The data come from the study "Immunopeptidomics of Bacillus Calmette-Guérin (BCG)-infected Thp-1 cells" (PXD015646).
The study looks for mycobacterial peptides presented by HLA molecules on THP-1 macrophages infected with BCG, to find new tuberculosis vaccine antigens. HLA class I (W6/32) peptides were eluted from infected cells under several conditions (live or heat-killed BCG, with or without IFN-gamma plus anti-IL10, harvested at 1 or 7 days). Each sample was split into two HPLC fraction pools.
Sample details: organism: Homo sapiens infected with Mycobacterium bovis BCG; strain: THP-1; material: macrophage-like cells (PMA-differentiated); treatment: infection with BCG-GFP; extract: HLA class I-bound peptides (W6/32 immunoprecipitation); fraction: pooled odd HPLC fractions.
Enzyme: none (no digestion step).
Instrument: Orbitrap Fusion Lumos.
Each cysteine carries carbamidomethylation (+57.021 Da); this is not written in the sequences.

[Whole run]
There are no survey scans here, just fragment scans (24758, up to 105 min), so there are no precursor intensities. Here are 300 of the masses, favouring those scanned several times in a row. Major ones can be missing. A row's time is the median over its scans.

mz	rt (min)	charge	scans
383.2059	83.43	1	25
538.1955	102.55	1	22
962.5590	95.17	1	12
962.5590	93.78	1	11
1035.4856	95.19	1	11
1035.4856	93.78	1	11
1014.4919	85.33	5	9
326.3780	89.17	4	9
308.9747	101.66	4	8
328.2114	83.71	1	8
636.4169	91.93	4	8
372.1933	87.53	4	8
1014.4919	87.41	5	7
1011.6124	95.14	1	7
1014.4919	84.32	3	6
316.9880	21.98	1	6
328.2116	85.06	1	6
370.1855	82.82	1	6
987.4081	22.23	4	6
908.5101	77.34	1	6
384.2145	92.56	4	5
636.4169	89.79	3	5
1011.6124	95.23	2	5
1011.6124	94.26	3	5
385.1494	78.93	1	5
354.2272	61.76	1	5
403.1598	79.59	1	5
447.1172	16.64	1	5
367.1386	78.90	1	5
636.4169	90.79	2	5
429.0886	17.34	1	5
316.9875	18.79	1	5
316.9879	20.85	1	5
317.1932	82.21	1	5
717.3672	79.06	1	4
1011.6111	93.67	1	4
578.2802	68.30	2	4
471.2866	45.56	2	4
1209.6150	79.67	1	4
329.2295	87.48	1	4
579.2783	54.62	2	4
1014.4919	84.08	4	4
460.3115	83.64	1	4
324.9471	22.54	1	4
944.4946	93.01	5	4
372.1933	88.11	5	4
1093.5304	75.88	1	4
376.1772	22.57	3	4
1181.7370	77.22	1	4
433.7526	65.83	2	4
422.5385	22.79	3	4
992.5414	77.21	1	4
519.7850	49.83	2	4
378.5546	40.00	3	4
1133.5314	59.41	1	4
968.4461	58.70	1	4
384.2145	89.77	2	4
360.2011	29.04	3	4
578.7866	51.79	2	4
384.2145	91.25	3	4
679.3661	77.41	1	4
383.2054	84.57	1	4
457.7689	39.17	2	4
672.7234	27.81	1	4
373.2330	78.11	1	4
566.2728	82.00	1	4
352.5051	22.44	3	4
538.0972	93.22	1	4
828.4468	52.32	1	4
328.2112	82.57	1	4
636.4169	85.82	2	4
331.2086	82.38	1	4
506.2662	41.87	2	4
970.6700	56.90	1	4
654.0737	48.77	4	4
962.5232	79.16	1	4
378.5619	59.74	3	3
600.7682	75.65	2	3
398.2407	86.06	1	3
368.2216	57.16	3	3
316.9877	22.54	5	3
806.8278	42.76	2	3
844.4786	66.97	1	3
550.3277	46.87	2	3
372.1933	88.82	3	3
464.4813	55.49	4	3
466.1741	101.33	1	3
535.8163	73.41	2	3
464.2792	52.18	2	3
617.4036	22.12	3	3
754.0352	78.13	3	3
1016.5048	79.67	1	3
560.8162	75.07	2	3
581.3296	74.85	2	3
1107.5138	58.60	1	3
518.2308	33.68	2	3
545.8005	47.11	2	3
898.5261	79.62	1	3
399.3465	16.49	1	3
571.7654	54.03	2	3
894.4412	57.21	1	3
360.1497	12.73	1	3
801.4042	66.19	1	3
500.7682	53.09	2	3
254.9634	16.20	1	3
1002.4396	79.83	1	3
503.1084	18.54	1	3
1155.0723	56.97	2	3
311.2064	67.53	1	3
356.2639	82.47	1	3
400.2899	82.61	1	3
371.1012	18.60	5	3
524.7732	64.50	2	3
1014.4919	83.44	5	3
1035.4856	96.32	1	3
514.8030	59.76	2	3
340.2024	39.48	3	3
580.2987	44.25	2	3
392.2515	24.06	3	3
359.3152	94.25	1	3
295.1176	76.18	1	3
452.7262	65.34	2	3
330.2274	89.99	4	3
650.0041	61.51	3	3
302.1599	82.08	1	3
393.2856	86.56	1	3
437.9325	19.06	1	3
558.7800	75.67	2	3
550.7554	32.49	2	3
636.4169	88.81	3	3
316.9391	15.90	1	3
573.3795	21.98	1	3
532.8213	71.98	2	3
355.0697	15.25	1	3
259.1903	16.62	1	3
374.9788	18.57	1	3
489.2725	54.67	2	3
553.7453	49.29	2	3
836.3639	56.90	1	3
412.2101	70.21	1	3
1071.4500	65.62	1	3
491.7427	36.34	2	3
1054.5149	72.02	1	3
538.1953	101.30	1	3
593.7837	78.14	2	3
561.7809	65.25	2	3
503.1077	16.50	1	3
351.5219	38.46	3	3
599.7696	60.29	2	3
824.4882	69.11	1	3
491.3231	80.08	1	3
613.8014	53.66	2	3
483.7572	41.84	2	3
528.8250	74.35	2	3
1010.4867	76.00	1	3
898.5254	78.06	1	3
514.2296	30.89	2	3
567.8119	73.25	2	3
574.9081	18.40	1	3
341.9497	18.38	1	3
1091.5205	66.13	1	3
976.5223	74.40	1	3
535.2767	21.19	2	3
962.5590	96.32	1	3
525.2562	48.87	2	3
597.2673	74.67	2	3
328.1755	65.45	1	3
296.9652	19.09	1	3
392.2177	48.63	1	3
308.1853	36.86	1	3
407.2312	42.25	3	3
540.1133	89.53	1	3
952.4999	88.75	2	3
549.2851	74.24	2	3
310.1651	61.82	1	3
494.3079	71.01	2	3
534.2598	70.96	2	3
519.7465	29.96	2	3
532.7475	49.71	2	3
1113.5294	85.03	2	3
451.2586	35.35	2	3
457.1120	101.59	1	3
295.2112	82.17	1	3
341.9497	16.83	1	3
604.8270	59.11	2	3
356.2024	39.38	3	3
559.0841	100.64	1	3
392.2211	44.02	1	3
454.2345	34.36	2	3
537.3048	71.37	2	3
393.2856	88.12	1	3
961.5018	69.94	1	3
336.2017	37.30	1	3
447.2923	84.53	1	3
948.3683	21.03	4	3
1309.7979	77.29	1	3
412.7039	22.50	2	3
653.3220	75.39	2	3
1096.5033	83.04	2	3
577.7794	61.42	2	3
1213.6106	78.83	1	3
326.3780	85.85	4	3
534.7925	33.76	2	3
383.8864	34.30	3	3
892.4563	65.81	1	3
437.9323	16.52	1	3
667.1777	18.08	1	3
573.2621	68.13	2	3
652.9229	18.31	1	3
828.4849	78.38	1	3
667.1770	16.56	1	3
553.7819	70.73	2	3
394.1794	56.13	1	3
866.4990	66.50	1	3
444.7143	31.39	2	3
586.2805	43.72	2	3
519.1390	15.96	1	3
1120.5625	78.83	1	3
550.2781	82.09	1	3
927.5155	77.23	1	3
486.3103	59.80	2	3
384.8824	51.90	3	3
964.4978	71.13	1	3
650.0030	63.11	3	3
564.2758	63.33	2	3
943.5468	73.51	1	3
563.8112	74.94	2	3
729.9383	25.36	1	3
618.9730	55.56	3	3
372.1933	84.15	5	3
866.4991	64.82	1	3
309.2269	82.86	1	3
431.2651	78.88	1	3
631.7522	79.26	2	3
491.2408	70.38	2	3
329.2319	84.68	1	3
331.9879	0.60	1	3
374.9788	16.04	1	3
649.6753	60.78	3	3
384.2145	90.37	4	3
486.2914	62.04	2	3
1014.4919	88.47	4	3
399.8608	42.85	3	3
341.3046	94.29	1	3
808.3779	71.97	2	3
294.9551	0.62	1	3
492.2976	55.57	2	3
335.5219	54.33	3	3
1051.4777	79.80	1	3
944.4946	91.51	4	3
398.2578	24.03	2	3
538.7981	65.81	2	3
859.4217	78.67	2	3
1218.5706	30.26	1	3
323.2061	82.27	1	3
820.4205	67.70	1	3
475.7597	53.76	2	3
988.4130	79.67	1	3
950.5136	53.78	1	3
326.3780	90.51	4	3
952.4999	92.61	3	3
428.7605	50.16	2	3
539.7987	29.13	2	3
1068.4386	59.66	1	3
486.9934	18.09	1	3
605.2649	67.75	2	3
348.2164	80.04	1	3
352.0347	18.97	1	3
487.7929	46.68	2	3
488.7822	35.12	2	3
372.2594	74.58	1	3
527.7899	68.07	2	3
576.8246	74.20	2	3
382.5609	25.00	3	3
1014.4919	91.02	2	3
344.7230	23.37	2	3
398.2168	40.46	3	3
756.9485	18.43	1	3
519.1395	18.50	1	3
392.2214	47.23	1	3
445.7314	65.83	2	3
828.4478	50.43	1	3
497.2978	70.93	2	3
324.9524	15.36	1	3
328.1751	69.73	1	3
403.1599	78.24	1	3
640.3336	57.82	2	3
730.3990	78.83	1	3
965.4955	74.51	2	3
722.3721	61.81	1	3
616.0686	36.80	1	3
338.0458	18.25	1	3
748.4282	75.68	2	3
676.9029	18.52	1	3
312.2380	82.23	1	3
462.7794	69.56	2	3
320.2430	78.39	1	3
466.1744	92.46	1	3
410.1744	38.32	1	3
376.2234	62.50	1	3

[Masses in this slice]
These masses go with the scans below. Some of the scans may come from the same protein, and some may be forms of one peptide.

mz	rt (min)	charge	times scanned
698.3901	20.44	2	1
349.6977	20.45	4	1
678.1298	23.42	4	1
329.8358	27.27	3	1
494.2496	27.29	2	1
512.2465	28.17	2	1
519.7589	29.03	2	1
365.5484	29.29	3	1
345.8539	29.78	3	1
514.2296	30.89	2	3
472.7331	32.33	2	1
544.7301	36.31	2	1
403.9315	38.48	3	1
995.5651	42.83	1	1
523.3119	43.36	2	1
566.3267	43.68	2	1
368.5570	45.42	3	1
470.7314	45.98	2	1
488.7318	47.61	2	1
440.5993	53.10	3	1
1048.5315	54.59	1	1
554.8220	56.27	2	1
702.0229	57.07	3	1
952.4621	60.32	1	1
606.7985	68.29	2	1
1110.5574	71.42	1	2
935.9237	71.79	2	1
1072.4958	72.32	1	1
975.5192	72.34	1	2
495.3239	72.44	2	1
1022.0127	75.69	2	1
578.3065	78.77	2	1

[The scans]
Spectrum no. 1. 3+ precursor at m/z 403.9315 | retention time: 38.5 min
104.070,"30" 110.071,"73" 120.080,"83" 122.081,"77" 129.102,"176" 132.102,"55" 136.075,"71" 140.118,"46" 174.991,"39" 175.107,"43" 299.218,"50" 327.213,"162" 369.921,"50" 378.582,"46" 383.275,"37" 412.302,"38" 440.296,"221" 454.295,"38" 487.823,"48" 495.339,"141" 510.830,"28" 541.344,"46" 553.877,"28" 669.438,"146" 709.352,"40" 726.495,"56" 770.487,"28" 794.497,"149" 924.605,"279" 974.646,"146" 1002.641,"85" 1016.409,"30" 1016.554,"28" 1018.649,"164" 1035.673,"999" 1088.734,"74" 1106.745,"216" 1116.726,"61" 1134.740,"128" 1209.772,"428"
Proposed sequence: RGILTPRIKVG
Probability: 0.98
Source protein: Myosin-9 (MYH9, P35579, Homo sapiens)
Matched peaks:
175.107	y2
299.218	a3
327.213	b3
412.302	a4
440.296	b4
454.295	b8++
495.339	internal PRIK
541.344	b5
669.438	y6
770.487	y7
794.497	b7
1018.649	b9-NH3
1035.673	b9
1106.745	a10
1116.726	b10-H2O
1134.740	b10
1209.772	precursor

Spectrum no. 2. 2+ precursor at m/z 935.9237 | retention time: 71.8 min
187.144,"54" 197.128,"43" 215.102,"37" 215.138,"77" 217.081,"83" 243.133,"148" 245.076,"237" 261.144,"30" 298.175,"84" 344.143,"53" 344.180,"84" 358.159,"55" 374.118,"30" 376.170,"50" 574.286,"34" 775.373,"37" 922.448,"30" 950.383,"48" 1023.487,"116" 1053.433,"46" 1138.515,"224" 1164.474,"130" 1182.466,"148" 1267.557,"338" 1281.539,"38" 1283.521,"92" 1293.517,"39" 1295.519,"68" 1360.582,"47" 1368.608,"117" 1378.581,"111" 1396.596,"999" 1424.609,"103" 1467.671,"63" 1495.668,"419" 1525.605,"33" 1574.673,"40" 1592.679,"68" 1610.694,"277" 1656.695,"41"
Proposed sequence: LTTMGDRFTDEEVDEL
Probability: 0.99
Source protein: Myosin regulatory light chain 12A (MYL12A, P19105, Homo sapiens) (or a close relative)
Matched peaks:
187.144	a2
197.128	b2-H2O
215.102	internal VD
215.138	b2
217.081	internal TD
243.133	y2-H2O
245.076	internal DE
261.144	y2
298.175	b3-H2O
344.143	internal EVD
358.159	y3-H2O
374.118	internal DEE
376.170	y3
775.373	b7
922.448	b8
1023.487	b9
1138.515	b10
1267.557	b11
1368.608	a12
1378.581	b12-H2O
1396.596	b12
1424.609	y12
1467.671	a13
1495.668	b13
1592.679	b14-H2O
1610.694	b14
1656.695	y14

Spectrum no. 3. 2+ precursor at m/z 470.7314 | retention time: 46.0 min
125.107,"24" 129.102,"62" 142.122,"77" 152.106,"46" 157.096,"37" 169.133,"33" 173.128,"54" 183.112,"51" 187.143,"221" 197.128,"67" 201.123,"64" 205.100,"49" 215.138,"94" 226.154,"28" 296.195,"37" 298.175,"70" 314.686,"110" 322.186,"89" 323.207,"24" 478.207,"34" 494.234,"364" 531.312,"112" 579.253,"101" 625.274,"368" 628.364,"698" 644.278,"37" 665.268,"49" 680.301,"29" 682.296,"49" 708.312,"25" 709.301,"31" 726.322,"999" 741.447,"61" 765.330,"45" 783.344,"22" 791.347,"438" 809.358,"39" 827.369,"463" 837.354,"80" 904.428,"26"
Against scan 2, the neutral mass is about 930.38 Da lighter. The peaks in common include scan 2's b2. Shifted by that mass: scan 2's y12 to 494.234 (y4 here), y14 to 726.322 (y6 here).
Proposed sequence: LTTMGDRF
Probability: 0.98
Source protein: Myosin regulatory light chain 12A (MYL12A, P19105, Homo sapiens) (or a close relative)
Matched peaks:
187.143	a2
197.128	b2-H2O
215.138	b2
298.175	b3-H2O
322.186	y2
494.234	y4
625.274	y5
708.312	y6-H2O
709.301	y6-NH3
726.322	y6
809.358	y7-H2O
827.369	y7

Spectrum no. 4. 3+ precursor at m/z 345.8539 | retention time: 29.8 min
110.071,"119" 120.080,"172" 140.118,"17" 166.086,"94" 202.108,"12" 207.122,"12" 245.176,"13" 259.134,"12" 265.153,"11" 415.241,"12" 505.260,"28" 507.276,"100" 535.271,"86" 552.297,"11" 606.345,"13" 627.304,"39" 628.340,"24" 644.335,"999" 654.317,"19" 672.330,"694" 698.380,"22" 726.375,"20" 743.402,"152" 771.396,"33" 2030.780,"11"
Proposed sequence: HGRSPHVVF
Probability: 0.99
Source protein: Obscurin-like protein 1 (OBSL1, O75147, Homo sapiens)
Matched peaks:
110.071	imm H
120.080	imm F
166.086	y1
259.134	b5-H2O++
265.153	y2
507.276	a5
535.271	b5
644.335	a6
654.317	b6-H2O
672.330	b6
743.402	a7
771.396	b7

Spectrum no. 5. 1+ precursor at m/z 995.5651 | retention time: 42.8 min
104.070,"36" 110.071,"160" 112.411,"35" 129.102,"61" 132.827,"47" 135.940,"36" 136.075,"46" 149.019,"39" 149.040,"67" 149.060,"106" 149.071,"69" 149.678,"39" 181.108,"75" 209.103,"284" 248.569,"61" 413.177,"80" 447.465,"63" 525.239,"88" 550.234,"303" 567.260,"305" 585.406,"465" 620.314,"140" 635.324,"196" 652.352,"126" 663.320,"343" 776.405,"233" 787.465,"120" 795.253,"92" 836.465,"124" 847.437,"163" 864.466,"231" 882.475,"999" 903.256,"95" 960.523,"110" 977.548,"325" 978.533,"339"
Proposed sequence: HASDRIIAL
Probability: 0.98
Source protein: Transketolase (TKT, P29401, Homo sapiens)
Matched peaks:
110.071	imm H
181.108	a2
209.103	b2
550.234	b5-NH3
567.260	b5
585.406	y5
663.320	b6-NH3
776.405	b7-NH3
787.465	y7
836.465	a8
847.437	b8-NH3
864.466	b8
977.548	precursor-H2O
978.533	precursor-NH3

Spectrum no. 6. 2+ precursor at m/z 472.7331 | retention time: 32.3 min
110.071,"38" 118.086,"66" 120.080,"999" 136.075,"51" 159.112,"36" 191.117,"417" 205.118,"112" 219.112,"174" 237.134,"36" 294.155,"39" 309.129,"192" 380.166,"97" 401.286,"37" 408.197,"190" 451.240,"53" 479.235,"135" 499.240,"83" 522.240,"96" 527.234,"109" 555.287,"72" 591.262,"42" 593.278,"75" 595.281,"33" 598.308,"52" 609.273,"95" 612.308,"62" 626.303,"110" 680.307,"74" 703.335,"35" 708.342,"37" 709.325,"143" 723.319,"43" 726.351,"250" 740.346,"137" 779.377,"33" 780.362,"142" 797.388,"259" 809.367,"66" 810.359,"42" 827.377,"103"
Proposed sequence: FANGHVNSV
Probability: 0.99
Source protein: Bromodomain adjacent to zinc finger domain protein 1A (BAZ1A, Q9NRL2, Homo sapiens)
Matched peaks:
110.071	imm H
118.086	y1
120.080	imm F
191.117	a2
205.118	y2
219.112	b2
237.134	internal HV
294.155	internal GHV
309.129	internal NGH
380.166	internal ANGH
408.197	internal NGHV
499.240	a5
527.234	b5
555.287	y5
595.281	y6-NH3
598.308	a6
609.273	b6-NH3
612.308	y6
626.303	b6
708.342	y7-H2O
709.325	y7-NH3
723.319	b7-NH3
726.351	y7
740.346	b7
779.377	y8-H2O
780.362	y8-NH3
797.388	y8
809.367	b8-H2O
827.377	b8

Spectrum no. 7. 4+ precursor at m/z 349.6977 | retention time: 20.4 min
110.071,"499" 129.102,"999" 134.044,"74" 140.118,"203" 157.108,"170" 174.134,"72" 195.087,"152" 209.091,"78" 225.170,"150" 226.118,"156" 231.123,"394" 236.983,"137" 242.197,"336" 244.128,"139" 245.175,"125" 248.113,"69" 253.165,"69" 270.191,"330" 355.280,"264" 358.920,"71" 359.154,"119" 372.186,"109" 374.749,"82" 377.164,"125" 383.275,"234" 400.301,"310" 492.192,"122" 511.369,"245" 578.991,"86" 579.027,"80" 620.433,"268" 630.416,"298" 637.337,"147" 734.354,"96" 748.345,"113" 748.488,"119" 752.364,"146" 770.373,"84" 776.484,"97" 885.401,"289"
Proposed sequence: RILKHGAKDKDD
Probability: 0.99
Source protein: Myosin regulatory light chain 12A (MYL12A, P19105, Homo sapiens) (or a close relative)
Matched peaks:
110.071	imm H
134.044	y1
195.087	internal HG
242.197	a2
244.128	internal KD
253.165	b2-NH3
270.191	b2
355.280	a3
359.154	y3-H2O
372.186	internal GAKD
377.164	y3
383.275	b3
492.192	y4
511.369	b4
630.416	b5-H2O
748.345	y7
748.488	a7
776.484	b7
885.401	y8

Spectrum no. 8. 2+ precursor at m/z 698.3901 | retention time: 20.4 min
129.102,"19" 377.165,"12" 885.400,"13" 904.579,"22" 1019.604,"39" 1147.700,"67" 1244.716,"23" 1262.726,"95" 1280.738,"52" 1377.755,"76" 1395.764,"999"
Proposed sequence: RILKHGAKDKDD
Probability: 0.90
Source protein: Myosin regulatory light chain 12A (MYL12A, P19105, Homo sapiens) (or a close relative)
Matched peaks:
377.165	y3
885.400	y8
904.579	b8
1019.604	b9
1147.700	b10
1244.716	b11-H2O
1262.726	b11
1395.764	precursor

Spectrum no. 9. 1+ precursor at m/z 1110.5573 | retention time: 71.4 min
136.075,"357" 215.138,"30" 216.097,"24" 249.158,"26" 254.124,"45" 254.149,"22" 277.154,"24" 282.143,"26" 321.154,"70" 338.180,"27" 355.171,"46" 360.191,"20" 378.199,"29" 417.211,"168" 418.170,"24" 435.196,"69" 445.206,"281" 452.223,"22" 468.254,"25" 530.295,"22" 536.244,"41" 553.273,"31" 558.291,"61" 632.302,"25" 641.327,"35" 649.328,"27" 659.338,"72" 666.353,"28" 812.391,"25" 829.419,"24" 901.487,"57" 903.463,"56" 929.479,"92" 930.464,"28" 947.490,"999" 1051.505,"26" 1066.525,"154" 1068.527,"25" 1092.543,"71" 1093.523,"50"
Proposed sequence: [-17.0265]-QGIYLTNRY
Probability: 0.99
Source protein: G-protein coupled receptor 35 (GPR35, Q9HC97, Homo sapiens)
Matched peaks:
136.075	imm Y
254.149	a3
282.143	b3
338.180	y2
360.191	internal YLT-H2O
378.199	internal YLT
417.211	a4
445.206	b4
452.223	y3
530.295	a5
536.244	y4-NH3
553.273	y4
558.291	b5
641.327	b6-H2O
649.328	y5-NH3
659.338	b6
666.353	y5
812.391	y6-NH3
829.419	y6
901.487	a8
929.479	b8
1092.543	precursor-H2O
1093.523	precursor-NH3

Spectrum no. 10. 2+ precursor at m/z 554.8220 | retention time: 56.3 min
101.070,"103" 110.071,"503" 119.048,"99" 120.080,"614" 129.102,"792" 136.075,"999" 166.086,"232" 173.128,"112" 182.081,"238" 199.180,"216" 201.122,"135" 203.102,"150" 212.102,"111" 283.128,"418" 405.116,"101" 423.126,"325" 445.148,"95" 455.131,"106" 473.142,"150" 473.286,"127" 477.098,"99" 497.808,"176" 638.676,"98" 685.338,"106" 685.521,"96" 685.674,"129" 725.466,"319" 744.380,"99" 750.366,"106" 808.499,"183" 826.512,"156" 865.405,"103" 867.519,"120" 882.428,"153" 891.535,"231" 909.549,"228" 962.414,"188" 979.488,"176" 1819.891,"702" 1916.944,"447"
Proposed sequence: DLRKVLTTY
Probability: 0.90
Source protein: Pecanex-like protein 1 (PCNX1, Q96RV3, Homo sapiens)
Matched peaks:
136.075	imm Y
182.081	y1
201.122	a2
283.128	y2
725.466	b6
808.499	b7-H2O
826.512	b7
909.549	b8-H2O

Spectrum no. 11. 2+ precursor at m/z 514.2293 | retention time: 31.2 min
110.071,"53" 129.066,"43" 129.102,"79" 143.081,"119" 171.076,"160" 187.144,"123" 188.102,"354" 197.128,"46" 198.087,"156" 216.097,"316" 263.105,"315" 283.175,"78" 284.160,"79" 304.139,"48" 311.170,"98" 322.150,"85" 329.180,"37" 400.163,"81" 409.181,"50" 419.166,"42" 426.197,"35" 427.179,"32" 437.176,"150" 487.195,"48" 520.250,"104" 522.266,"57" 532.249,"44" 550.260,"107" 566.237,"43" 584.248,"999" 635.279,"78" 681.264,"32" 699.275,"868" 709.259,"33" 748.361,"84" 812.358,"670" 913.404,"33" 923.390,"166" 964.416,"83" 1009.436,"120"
Proposed sequence: NTIDPSHPM[+15.9949]
Probability: 0.99
Source protein: Alanine--tRNA ligase, cytoplasmic (AARS1, P49588, Homo sapiens)
Matched peaks:
110.071	imm H
188.102	a2
198.087	b2-H2O
216.097	b2
263.105	y2
304.139	internal PSH-H2O
311.170	b3-H2O
322.150	internal PSH
329.180	b3
400.163	y3
426.197	b4-H2O
427.179	b4-NH3
437.176	internal DPSH
487.195	y4
520.250	y5-CH4SO
566.237	y5-H2O
584.248	y5
635.279	y6-CH4SO
681.264	y6-H2O
699.275	y6
748.361	y7-CH4SO
812.358	y7
913.404	y8

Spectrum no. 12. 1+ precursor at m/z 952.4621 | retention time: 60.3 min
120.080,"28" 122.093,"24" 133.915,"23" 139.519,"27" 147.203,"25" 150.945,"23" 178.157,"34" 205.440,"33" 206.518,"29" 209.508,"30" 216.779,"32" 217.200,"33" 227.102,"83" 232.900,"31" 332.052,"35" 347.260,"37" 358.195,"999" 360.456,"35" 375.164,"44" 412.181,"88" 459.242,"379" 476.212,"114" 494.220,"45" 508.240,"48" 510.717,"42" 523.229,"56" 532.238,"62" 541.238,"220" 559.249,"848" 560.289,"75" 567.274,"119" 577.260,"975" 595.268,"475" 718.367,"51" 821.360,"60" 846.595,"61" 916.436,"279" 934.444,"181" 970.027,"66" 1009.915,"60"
Proposed sequence: FSSATTPEL
Probability: 0.99
Source protein: Cytoplasmic dynein 1 heavy chain 1 (DYNC1H1, Q14204, Homo sapiens)
Matched peaks:
120.080	imm F
227.102	internal PE
358.195	y3
375.164	b4-H2O
459.242	y4
476.212	b5-H2O
494.220	b5
560.289	y5
567.274	a6
577.260	b6-H2O
595.268	b6
821.360	b8
934.444	precursor-H2O

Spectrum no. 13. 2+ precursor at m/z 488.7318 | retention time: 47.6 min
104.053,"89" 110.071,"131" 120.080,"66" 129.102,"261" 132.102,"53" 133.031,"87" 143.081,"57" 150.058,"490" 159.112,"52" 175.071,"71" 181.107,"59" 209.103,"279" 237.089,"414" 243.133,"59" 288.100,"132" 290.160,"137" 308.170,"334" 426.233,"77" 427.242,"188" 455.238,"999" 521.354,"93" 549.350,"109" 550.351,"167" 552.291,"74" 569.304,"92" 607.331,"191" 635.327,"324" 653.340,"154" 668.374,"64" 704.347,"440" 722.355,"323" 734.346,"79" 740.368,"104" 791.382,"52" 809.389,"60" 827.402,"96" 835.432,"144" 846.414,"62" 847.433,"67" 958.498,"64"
Proposed sequence: HAVFPTSSM
Probability: 0.99
Source protein: Beta-adducin (ADD2, P35612, Homo sapiens)
Matched peaks:
104.053	imm M
110.071	imm H
120.080	imm F
150.058	y1
175.071	internal SS
181.107	a2
209.103	b2
237.089	y2
290.160	b3-H2O
308.170	b3
427.242	a4
455.238	b4
552.291	b5
635.327	b6-H2O
653.340	b6
722.355	b7-H2O
740.368	b7
809.389	b8-H2O
827.402	b8

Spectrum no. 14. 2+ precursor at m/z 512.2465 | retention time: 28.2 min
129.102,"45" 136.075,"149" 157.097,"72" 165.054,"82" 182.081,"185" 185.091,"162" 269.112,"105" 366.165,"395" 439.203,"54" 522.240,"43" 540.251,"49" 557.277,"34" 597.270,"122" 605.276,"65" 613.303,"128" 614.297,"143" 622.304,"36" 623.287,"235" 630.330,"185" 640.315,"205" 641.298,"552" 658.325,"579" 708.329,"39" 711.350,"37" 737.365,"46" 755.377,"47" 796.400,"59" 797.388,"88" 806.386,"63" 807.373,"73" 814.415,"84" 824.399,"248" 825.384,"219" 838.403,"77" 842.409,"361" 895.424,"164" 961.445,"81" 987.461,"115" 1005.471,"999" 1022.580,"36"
Proposed sequence: QGNRTTPSY
Probability: 0.99
Source protein: Heat shock 70 kDa protein 1-like (HSPA1L, P34931, Homo sapiens) (or a close relative)
Matched peaks:
136.075	imm Y
157.097	internal PS-CO
182.081	y1
185.091	internal PS
269.112	y2
366.165	y3
439.203	b4-NH3
540.251	b5-NH3
557.277	b5
630.330	a6
640.315	b6-H2O
641.298	b6-NH3
658.325	b6
737.365	b7-H2O
755.377	b7
814.415	a8
824.399	b8-H2O
825.384	b8-NH3
838.403	y7
842.409	b8
895.424	y8

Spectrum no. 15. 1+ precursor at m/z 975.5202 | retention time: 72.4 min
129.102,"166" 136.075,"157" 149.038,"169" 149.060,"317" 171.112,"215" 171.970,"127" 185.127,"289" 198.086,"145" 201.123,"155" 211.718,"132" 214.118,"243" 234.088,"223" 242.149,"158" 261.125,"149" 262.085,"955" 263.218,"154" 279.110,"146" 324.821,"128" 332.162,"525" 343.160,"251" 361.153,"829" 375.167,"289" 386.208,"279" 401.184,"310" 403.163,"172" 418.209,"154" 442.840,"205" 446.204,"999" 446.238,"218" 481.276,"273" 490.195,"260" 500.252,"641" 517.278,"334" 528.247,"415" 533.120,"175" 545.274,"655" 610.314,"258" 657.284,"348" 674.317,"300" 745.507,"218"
Proposed sequence: ALM[+15.9949]NVEVAL
Probability: 0.98
Source protein: Histone-lysine N-methyltransferase 2D (KMT2D, O14686, Homo sapiens)
Matched peaks:
185.127	b2
332.162	b3
343.160	internal NVE
361.153	internal M[+15.9949]NV
375.167	internal LM[+15.9949]N
418.209	a4
446.204	b4
481.276	b5-CH4SO
490.195	internal M[+15.9949]NVE
517.278	a5
528.247	b5-NH3
545.274	b5
610.314	b6-CH4SO
657.284	b6-NH3
674.317	b6

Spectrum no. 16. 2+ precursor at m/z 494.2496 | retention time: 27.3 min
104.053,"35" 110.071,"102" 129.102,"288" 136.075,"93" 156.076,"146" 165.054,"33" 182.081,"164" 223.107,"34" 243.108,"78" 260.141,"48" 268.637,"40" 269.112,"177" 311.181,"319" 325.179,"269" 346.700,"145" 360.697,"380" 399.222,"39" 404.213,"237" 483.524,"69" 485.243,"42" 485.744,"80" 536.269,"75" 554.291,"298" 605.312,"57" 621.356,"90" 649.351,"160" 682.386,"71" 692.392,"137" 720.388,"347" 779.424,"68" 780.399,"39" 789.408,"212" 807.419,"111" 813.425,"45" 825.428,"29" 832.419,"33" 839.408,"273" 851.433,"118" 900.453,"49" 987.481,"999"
Proposed sequence: SSMKPTLSH
Probability: 0.99
Source protein: Zinc finger MIZ domain-containing protein 1 (ZMIZ1, Q9ULJ6, Homo sapiens)
Matched peaks:
104.053	imm M
110.071	imm H
156.076	y1
243.108	y2
485.243	precursor-H2O++
554.291	y5
682.386	y6
813.425	y7
832.419	b8
900.453	y8
Probable second peptide in the scan: HARGNLASY (2+, m/z 494.75): y1 182.081, y2 269.112, b5 536.269, b6 649.351, b7 720.388, y7 780.399, b8 807.419, y8 851.433

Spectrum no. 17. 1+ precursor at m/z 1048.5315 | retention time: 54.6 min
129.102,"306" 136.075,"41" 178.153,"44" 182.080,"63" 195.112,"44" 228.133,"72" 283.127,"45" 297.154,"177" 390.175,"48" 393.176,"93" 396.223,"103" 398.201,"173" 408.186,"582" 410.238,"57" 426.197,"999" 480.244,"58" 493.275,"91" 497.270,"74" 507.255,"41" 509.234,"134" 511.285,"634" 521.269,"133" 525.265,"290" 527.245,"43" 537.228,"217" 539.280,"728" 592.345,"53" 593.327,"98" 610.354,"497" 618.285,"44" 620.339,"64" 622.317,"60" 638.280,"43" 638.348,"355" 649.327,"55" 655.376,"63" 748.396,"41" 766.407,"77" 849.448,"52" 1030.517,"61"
Proposed sequence: [-17.0265]-QGKEIVQTY
Probability: 0.99
Source protein: Centlein (CNTLN, Q9NXG0, Homo sapiens)
Matched peaks:
136.075	imm Y
182.080	y1
228.133	internal VQ
283.127	y2
297.154	b3
393.176	y3-H2O
398.201	a4
408.186	b4-H2O
426.197	b4
511.285	a5
521.269	b5-H2O
539.280	b5
610.354	a6
620.339	b6-H2O
638.348	b6
748.396	b7-H2O
766.407	b7
849.448	b8-H2O
1030.517	precursor-H2O

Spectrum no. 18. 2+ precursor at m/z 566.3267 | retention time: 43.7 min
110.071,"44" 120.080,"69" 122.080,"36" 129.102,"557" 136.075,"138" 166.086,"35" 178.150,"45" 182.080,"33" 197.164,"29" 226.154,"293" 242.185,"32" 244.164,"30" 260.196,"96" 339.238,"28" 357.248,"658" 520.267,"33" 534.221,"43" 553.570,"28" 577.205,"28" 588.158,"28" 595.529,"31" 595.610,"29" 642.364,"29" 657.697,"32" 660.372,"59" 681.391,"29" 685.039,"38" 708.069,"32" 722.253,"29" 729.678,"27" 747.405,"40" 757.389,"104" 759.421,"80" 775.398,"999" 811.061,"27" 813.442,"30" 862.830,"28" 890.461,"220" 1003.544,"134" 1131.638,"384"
Proposed sequence: KLMSTVDPKL
Probability: 0.99
Source protein: Serine/arginine-rich splicing factor 11 (SRSF11, Q05519, Homo sapiens)
Matched peaks:
226.154	internal PK
242.185	b2
260.196	y2
339.238	y3-H2O
357.248	y3
642.364	b6-H2O
660.372	b6
747.405	a7
757.389	b7-H2O
759.421	y7
775.398	b7
890.461	y8
1003.544	y9
1131.638	precursor

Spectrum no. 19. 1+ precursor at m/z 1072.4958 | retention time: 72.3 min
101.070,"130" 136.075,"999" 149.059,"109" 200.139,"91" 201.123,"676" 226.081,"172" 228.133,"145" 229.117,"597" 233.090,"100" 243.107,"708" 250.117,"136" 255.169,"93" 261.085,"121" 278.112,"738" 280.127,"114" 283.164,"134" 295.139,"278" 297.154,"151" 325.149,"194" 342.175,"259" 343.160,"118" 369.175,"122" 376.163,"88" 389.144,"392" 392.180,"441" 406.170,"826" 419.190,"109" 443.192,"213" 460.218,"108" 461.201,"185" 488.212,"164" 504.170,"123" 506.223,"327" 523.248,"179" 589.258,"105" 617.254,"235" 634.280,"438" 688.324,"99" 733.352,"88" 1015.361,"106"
Proposed sequence: DIYNQVSAY
Probability: 0.99
Source protein: WASH complex subunit 5 (WASHC5, Q12768, Homo sapiens)
Matched peaks:
101.070	imm Q
136.075	imm Y
201.123	a2
229.117	b2
342.175	internal NQV
392.180	b3
406.170	internal YNQ
488.212	b4-H2O
506.223	b4
617.254	b5-NH3
634.280	b5
733.352	b6

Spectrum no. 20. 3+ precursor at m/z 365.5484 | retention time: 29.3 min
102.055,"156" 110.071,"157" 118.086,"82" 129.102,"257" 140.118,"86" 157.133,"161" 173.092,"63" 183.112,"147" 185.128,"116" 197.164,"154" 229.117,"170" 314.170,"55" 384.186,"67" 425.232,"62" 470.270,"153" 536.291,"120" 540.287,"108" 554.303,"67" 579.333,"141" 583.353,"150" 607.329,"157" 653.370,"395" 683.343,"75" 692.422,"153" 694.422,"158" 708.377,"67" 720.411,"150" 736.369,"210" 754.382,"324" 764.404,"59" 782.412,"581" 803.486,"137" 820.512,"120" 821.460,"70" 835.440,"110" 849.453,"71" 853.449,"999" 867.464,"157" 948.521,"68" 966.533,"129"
Proposed sequence: KLAEIRHEV
Probability: 0.99
Source protein: Zinc finger MYM-type protein 5 (ZMYM5, Q9UJ78, Homo sapiens)
Matched peaks:
102.055	imm E
110.071	imm H
118.086	y1
157.133	internal LA-CO
185.128	internal LA
229.117	y2-H2O
314.170	internal LAE
384.186	y3
470.270	internal AEIR
536.291	internal EIRH
540.287	y4
653.370	y5
694.422	b6-NH3
764.404	y6-H2O
782.412	y6
835.440	y7-H2O
853.449	y7
948.521	y8-H2O
966.533	y8

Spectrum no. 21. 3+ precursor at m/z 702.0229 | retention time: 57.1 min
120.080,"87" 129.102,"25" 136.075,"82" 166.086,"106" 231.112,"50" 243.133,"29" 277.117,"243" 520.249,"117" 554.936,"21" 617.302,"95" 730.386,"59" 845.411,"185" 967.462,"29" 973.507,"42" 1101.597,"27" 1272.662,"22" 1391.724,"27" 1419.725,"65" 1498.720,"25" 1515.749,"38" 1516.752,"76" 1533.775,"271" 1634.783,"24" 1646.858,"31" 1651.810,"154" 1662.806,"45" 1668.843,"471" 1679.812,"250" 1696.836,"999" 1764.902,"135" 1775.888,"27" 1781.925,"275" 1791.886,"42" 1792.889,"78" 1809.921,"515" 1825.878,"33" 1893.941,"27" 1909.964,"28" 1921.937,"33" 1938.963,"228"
Proposed sequence: YREAPIDKKGNFNYIEF
Probability: 0.99
Source protein: Myosin regulatory light chain 12A (MYL12A, P19105, Homo sapiens) (or a close relative)
Matched peaks:
120.080	imm F
136.075	imm Y
166.086	y1
243.133	internal IE
277.117	y2-H2O
520.249	b4
617.302	b5
730.386	b6
845.411	b7
973.507	b8
1101.597	b9
1272.662	b11
1419.725	b12
1516.752	b13-NH3
1533.775	b13
1668.843	a14
1679.812	b14-NH3
1696.836	b14
1781.925	a15
1792.889	b15-NH3
1809.921	b15
1921.937	b16-NH3
1938.963	b16

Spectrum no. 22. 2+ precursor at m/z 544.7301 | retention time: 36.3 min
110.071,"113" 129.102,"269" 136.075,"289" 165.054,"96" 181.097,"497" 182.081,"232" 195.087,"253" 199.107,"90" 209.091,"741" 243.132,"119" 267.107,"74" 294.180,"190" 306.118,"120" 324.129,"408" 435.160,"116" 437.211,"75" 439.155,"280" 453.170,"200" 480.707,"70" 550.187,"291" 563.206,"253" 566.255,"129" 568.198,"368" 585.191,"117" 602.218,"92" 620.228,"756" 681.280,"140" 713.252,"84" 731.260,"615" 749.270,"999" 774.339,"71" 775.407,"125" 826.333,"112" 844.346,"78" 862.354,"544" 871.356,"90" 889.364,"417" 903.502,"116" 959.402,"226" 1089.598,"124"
Proposed sequence: EPIEGHEDY
Probability: 0.99
Source protein: Ubiquitin domain-containing protein UBFD1 (UBFD1, O14562, Homo sapiens)
Matched peaks:
110.071	imm H
136.075	imm Y
182.081	y1
195.087	internal GH
199.107	a2
209.091	b2-H2O
243.132	internal IE
267.107	internal HE
306.118	internal EGH-H2O
324.129	internal EGH
437.211	internal IEGH
439.155	internal GHED
453.170	internal EGHE
563.206	y4
602.218	y5-H2O
620.228	y5
731.260	y6-H2O
749.270	y6
774.339	b7-H2O
844.346	y7-H2O
862.354	y7
889.364	b8-H2O
959.402	y8

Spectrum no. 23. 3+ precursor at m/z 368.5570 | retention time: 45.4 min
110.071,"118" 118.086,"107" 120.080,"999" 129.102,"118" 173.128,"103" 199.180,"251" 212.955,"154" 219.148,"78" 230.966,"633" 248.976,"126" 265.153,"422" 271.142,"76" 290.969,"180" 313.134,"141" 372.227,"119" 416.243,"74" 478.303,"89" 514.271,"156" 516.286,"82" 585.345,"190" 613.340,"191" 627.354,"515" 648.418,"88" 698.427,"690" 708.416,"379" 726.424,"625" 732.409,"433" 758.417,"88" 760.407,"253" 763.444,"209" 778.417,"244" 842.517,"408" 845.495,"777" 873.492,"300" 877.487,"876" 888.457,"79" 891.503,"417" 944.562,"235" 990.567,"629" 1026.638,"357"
Proposed sequence: LLNDRKVFV
Probability: 0.99
Source protein: Polyadenylate-binding protein 1 (PABPC1, P11940, Homo sapiens) (or a close relative)
Matched peaks:
118.086	y1
120.080	imm F
199.180	a2
265.153	y2
514.271	internal NDRK
648.418	y5
763.444	y6
877.487	y7
990.567	y8

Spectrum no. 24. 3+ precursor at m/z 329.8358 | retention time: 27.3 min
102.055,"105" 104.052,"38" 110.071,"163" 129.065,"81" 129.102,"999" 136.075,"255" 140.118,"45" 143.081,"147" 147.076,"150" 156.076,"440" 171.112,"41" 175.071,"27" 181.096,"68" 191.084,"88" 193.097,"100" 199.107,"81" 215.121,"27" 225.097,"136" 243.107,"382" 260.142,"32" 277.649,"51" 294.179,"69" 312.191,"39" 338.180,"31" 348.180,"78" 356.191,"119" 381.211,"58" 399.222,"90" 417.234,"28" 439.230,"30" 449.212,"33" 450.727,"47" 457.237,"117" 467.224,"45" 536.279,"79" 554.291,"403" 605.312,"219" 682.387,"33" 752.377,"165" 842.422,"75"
Same neutral mass as scan 16, at another charge and at about the same time. Shared peaks include that scan's y1, y2, y5 and y6.
Proposed sequence: SSMKPTLSH
Probability: 0.99
Source protein: Zinc finger MIZ domain-containing protein 1 (ZMIZ1, Q9ULJ6, Homo sapiens)
Matched peaks:
104.052	imm M
110.071	imm H
147.076	a2
156.076	y1
171.112	internal PT-CO
175.071	b2
181.096	internal PT-H2O
199.107	internal PT
225.097	y2-H2O
243.107	y2
260.142	internal MK
277.649	y5++
294.179	internal PTL-H2O
312.191	internal PTL
338.180	y3-H2O
356.191	y3
399.222	internal PTLS
439.230	y4-H2O
457.237	y4
536.279	y5-H2O
554.291	y5
682.387	y6

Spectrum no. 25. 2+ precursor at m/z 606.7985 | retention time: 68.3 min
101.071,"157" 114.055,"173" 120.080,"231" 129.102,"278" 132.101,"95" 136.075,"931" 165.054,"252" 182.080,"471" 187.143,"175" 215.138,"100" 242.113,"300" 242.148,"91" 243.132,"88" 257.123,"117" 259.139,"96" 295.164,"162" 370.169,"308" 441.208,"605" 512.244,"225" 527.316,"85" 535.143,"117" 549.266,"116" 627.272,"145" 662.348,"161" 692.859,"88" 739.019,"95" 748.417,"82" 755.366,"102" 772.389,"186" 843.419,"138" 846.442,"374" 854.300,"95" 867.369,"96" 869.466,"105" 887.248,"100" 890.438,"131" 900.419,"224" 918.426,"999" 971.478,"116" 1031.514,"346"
Proposed sequence: [+42.0106]-AQQAADKYLY
Probability: 0.99
Source protein: Myosin-9 (MYH9, P35579, Homo sapiens)
Matched peaks:
101.071	imm Q
114.055	b1
136.075	imm Y
182.080	y1
242.113	b2
257.123	internal QQ
295.164	y2
370.169	b3
441.208	b4
512.244	b5
627.272	b6
755.366	b7
772.389	y6
843.419	y7
890.438	a8
900.419	b8-H2O
918.426	b8
971.478	y8
1031.514	b9

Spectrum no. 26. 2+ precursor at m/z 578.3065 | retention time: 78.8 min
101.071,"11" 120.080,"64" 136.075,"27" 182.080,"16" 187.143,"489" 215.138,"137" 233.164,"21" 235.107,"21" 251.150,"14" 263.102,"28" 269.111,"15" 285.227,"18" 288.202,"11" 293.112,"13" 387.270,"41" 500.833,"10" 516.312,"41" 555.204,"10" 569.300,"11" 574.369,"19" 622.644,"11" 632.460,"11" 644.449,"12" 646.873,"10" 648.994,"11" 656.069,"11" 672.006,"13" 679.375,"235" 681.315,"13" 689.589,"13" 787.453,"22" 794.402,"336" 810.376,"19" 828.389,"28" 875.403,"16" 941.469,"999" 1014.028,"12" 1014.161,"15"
Proposed sequence: TLFDYEVRL
Probability: 0.99
Source protein: E3 ubiquitin-protein ligase UHRF1 (UHRF1, Q96T88, Homo sapiens)
Matched peaks:
120.080	imm F
136.075	imm Y
187.143	a2
215.138	b2
235.107	internal FD-CO
263.102	internal FD
288.202	y2
293.112	internal YE
387.270	y3
516.312	y4
555.204	internal FDYE
569.300	precursor-H2O++
679.375	y5
794.402	y6
941.469	y7

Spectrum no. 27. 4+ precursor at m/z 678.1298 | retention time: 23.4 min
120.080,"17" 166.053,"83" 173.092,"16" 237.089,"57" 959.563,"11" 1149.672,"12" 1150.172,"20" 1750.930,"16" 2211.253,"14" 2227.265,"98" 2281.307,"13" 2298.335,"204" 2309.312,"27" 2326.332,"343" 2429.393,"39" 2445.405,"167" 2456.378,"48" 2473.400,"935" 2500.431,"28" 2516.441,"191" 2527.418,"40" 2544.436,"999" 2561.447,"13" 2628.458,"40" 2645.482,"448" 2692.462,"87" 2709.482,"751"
Proposed sequence: [+42.0106]-SSKRTKTKTKKRPQRATSNVFAM[+15.9949]
Probability: 0.90
Source protein: Myosin regulatory light chain 12A (MYL12A, P19105, Homo sapiens)
Matched peaks:
120.080	imm F
166.053	y1
173.092	b3++
237.089	y2
959.563	b8
1750.930	y15
2227.265	b19
2298.335	a20
2309.312	b20-NH3
2326.332	b20
2445.405	a21
2456.378	b21-NH3
2473.400	b21
2516.441	a22
2527.418	b22-NH3
2544.436	b22
2709.482	precursor

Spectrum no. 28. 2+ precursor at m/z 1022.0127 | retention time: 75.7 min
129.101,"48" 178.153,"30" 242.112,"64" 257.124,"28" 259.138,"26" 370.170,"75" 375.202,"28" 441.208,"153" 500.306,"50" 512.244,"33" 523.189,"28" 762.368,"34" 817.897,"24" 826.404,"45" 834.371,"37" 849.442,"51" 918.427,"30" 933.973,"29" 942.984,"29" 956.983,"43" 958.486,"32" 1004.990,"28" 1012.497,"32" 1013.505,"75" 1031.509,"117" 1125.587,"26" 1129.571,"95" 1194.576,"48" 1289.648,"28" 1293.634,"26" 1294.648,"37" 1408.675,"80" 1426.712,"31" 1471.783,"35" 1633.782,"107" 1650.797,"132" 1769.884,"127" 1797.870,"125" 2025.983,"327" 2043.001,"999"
Compared with scan 25, the neutral mass is about 830.43 Da heavier. Recurring here: that scan's b2, b3, b4, b5, b8 and b9. Moved by the same mass: scan 25's y1 to 1012.497 (y8 here), y2 to 1125.587 (y9 here).
Proposed sequence: [+42.0106]-AQQAADKYLYVDKNFIN
Probability: 0.99
Source protein: Myosin-9 (MYH9, P35579, Homo sapiens)
Matched peaks:
242.112	b2
370.170	b3
375.202	y3-H2O
441.208	b4
512.244	b5
849.442	y7
918.427	b8
1012.497	y8
1031.509	b9
1125.587	y9
1194.576	b10
1293.634	b11
1294.648	b11 iso1
1408.675	b12
1633.782	b14-NH3
1650.797	b14
1769.884	a15
1797.870	b15
2043.001	precursor

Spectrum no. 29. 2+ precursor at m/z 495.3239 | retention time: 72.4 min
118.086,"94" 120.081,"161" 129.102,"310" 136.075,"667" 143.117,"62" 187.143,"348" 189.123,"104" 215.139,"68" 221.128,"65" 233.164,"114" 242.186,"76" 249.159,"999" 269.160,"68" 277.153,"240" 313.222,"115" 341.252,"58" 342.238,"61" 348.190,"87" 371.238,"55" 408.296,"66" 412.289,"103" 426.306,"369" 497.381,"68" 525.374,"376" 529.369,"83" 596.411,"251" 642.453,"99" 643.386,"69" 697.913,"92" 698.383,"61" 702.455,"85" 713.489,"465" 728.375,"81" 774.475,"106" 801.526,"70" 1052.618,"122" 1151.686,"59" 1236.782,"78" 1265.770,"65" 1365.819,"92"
Proposed sequence: YIALKLVAV
Probability: 0.99
Source protein: RalBP1-associated Eps domain-containing protein 1 (REPS1, Q96D71, Homo sapiens)
Matched peaks:
118.086	y1
136.075	imm Y
189.123	y2
242.186	internal LK
249.159	a2
277.153	b2
313.222	internal ALK
341.252	internal KLV
348.190	b3
412.289	internal KLVA
426.306	internal IALK
529.369	y5
642.453	y6
702.455	b6
713.489	y7
801.526	b7

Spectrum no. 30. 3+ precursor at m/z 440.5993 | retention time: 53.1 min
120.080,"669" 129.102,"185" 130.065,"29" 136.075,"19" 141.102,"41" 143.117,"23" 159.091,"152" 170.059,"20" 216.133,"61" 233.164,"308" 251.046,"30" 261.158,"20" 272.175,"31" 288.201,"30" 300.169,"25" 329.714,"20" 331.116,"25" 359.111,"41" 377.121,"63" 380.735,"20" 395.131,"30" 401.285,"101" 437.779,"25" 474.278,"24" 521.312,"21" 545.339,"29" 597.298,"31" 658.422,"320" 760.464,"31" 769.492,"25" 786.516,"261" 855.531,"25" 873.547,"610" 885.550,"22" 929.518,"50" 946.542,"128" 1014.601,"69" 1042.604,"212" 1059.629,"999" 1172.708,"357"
Proposed sequence: FLWSKKELRL
Probability: 0.99
Source protein: Diamine oxidase [copper-containing] (AOC1, P19801, Homo sapiens)
Matched peaks:
120.080	imm F
159.091	imm W
216.133	internal SK
233.164	a2
261.158	b2
272.175	internal LW-CO
288.201	y2
300.169	internal LW
329.714	y5++
401.285	y3
521.312	y8-H2O++
658.422	y5
769.492	y6-NH3
786.516	y6
855.531	y7-H2O
873.547	y7
1042.604	y8-NH3
1059.629	y8
1172.708	y9

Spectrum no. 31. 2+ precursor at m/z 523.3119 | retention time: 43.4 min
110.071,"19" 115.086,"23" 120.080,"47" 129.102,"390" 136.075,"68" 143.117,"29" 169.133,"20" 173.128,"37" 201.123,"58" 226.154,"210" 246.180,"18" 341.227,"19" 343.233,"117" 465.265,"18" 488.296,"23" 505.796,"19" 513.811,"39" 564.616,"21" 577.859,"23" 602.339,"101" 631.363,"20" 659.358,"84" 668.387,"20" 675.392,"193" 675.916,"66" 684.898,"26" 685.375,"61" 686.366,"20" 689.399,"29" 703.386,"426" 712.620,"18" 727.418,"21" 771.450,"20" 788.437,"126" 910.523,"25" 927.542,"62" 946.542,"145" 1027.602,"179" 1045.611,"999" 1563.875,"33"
Proposed sequence: RLAFNTPKV
Probability: 0.99
Source protein: Signal-induced proliferation-associated 1-like protein 1 (SIPA1L1, O43166, Homo sapiens)
Matched peaks:
120.080	imm F
246.180	y2
341.227	b3
343.233	y3
488.296	b4
602.339	b5
675.392	a6
685.375	b6-H2O
686.366	b6-NH3
703.386	b6
910.523	b8-H2O
1045.611	precursor

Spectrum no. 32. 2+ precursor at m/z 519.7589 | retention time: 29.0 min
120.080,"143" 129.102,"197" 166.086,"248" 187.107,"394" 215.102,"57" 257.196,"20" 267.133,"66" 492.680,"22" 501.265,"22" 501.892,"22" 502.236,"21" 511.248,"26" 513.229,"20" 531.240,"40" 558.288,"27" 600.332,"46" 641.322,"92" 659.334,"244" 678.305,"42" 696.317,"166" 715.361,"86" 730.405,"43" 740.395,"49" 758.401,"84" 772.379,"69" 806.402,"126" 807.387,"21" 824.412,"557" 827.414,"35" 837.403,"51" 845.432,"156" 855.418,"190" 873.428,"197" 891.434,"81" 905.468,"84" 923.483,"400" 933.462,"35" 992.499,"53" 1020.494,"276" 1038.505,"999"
Proposed sequence: DVKKEDGTF
Probability: 0.99
Source protein: Asparagine--tRNA ligase, cytoplasmic (NARS1, O43776, Homo sapiens)
Matched peaks:
120.080	imm F
166.086	y1
187.107	a2
215.102	b2
257.196	internal KK
267.133	y2
501.265	internal KKED
511.248	precursor-NH3++
600.332	b5
678.305	y6-H2O
696.317	y6
715.361	b6
772.379	b7
806.402	y7-H2O
807.387	y7-NH3
824.412	y7
845.432	a8
855.418	b8-H2O
873.428	b8
905.468	y8-H2O
923.483	y8
1038.505	precursor

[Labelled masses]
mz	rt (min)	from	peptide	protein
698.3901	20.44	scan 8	RILKHGAKDKDD	MYL12A (or a close relative)
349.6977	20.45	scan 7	RILKHGAKDKDD	MYL12A (or a close relative)
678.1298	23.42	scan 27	[+42.0106]-SSKRTKTKTKKRPQRATSNVFAM[+15.9949]	MYL12A
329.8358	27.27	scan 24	SSMKPTLSH	ZMIZ1
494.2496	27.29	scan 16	SSMKPTLSH	ZMIZ1
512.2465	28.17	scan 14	QGNRTTPSY	HSPA1L (or a close relative)
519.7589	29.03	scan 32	DVKKEDGTF	NARS1
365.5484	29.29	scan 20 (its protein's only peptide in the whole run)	KLAEIRHEV	ZMYM5 (rests on one peptide)
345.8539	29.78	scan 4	HGRSPHVVF	OBSL1
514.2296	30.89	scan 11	NTIDPSHPM[+15.9949]	AARS1
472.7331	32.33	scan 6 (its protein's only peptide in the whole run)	FANGHVNSV	BAZ1A (rests on one peptide)
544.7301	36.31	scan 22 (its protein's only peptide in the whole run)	EPIEGHEDY	UBFD1 (rests on one peptide)
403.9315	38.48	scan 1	RGILTPRIKVG	MYH9
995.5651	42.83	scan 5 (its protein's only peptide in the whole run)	HASDRIIAL	TKT (rests on one peptide)
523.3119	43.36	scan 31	RLAFNTPKV	SIPA1L1
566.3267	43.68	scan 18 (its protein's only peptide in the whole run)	KLMSTVDPKL	SRSF11 (rests on one peptide)
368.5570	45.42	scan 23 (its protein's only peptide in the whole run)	LLNDRKVFV	PABPC1 (or a close relative) (rests on one peptide)
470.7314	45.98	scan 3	LTTMGDRF	MYL12A (or a close relative)
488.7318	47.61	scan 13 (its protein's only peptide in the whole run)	HAVFPTSSM	ADD2 (rests on one peptide)
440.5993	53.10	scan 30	FLWSKKELRL	AOC1
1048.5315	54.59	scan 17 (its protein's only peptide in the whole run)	[-17.0265]-QGKEIVQTY	CNTLN (rests on one peptide)
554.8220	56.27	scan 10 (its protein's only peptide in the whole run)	DLRKVLTTY	PCNX1 (rests on one peptide)
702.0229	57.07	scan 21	YREAPIDKKGNFNYIEF	MYL12A (or a close relative)
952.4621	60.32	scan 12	FSSATTPEL	DYNC1H1
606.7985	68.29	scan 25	[+42.0106]-AQQAADKYLY	MYH9
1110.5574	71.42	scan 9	[-17.0265]-QGIYLTNRY	GPR35
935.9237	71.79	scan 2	LTTMGDRFTDEEVDEL	MYL12A (or a close relative)
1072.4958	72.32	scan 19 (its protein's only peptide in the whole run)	DIYNQVSAY	WASHC5 (rests on one peptide)
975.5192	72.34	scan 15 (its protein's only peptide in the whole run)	ALM[+15.9949]NVEVAL	KMT2D (rests on one peptide)
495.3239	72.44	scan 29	YIALKLVAV	REPS1
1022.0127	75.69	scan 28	[+42.0106]-AQQAADKYLYVDKNFIN	MYH9
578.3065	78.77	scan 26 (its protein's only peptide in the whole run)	TLFDYEVRL	UHRF1 (rests on one peptide)

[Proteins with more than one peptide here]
- Scans 1, 25 and 28: 3 peptides of Myosin-9 (MYH9, P35579, Homo sapiens). These scans cover residues 2-18 and 387-397 of its 1960 residues.
- Scans 2, 3, 7, 8, 21 and 27: 5 peptides of Myosin regulatory light chain 12A (MYL12A, P19105, Homo sapiens). These scans cover residues 2-24, 126-158 and 160-171 of its 171 residues. 4 of the peptides could also come from a close relative.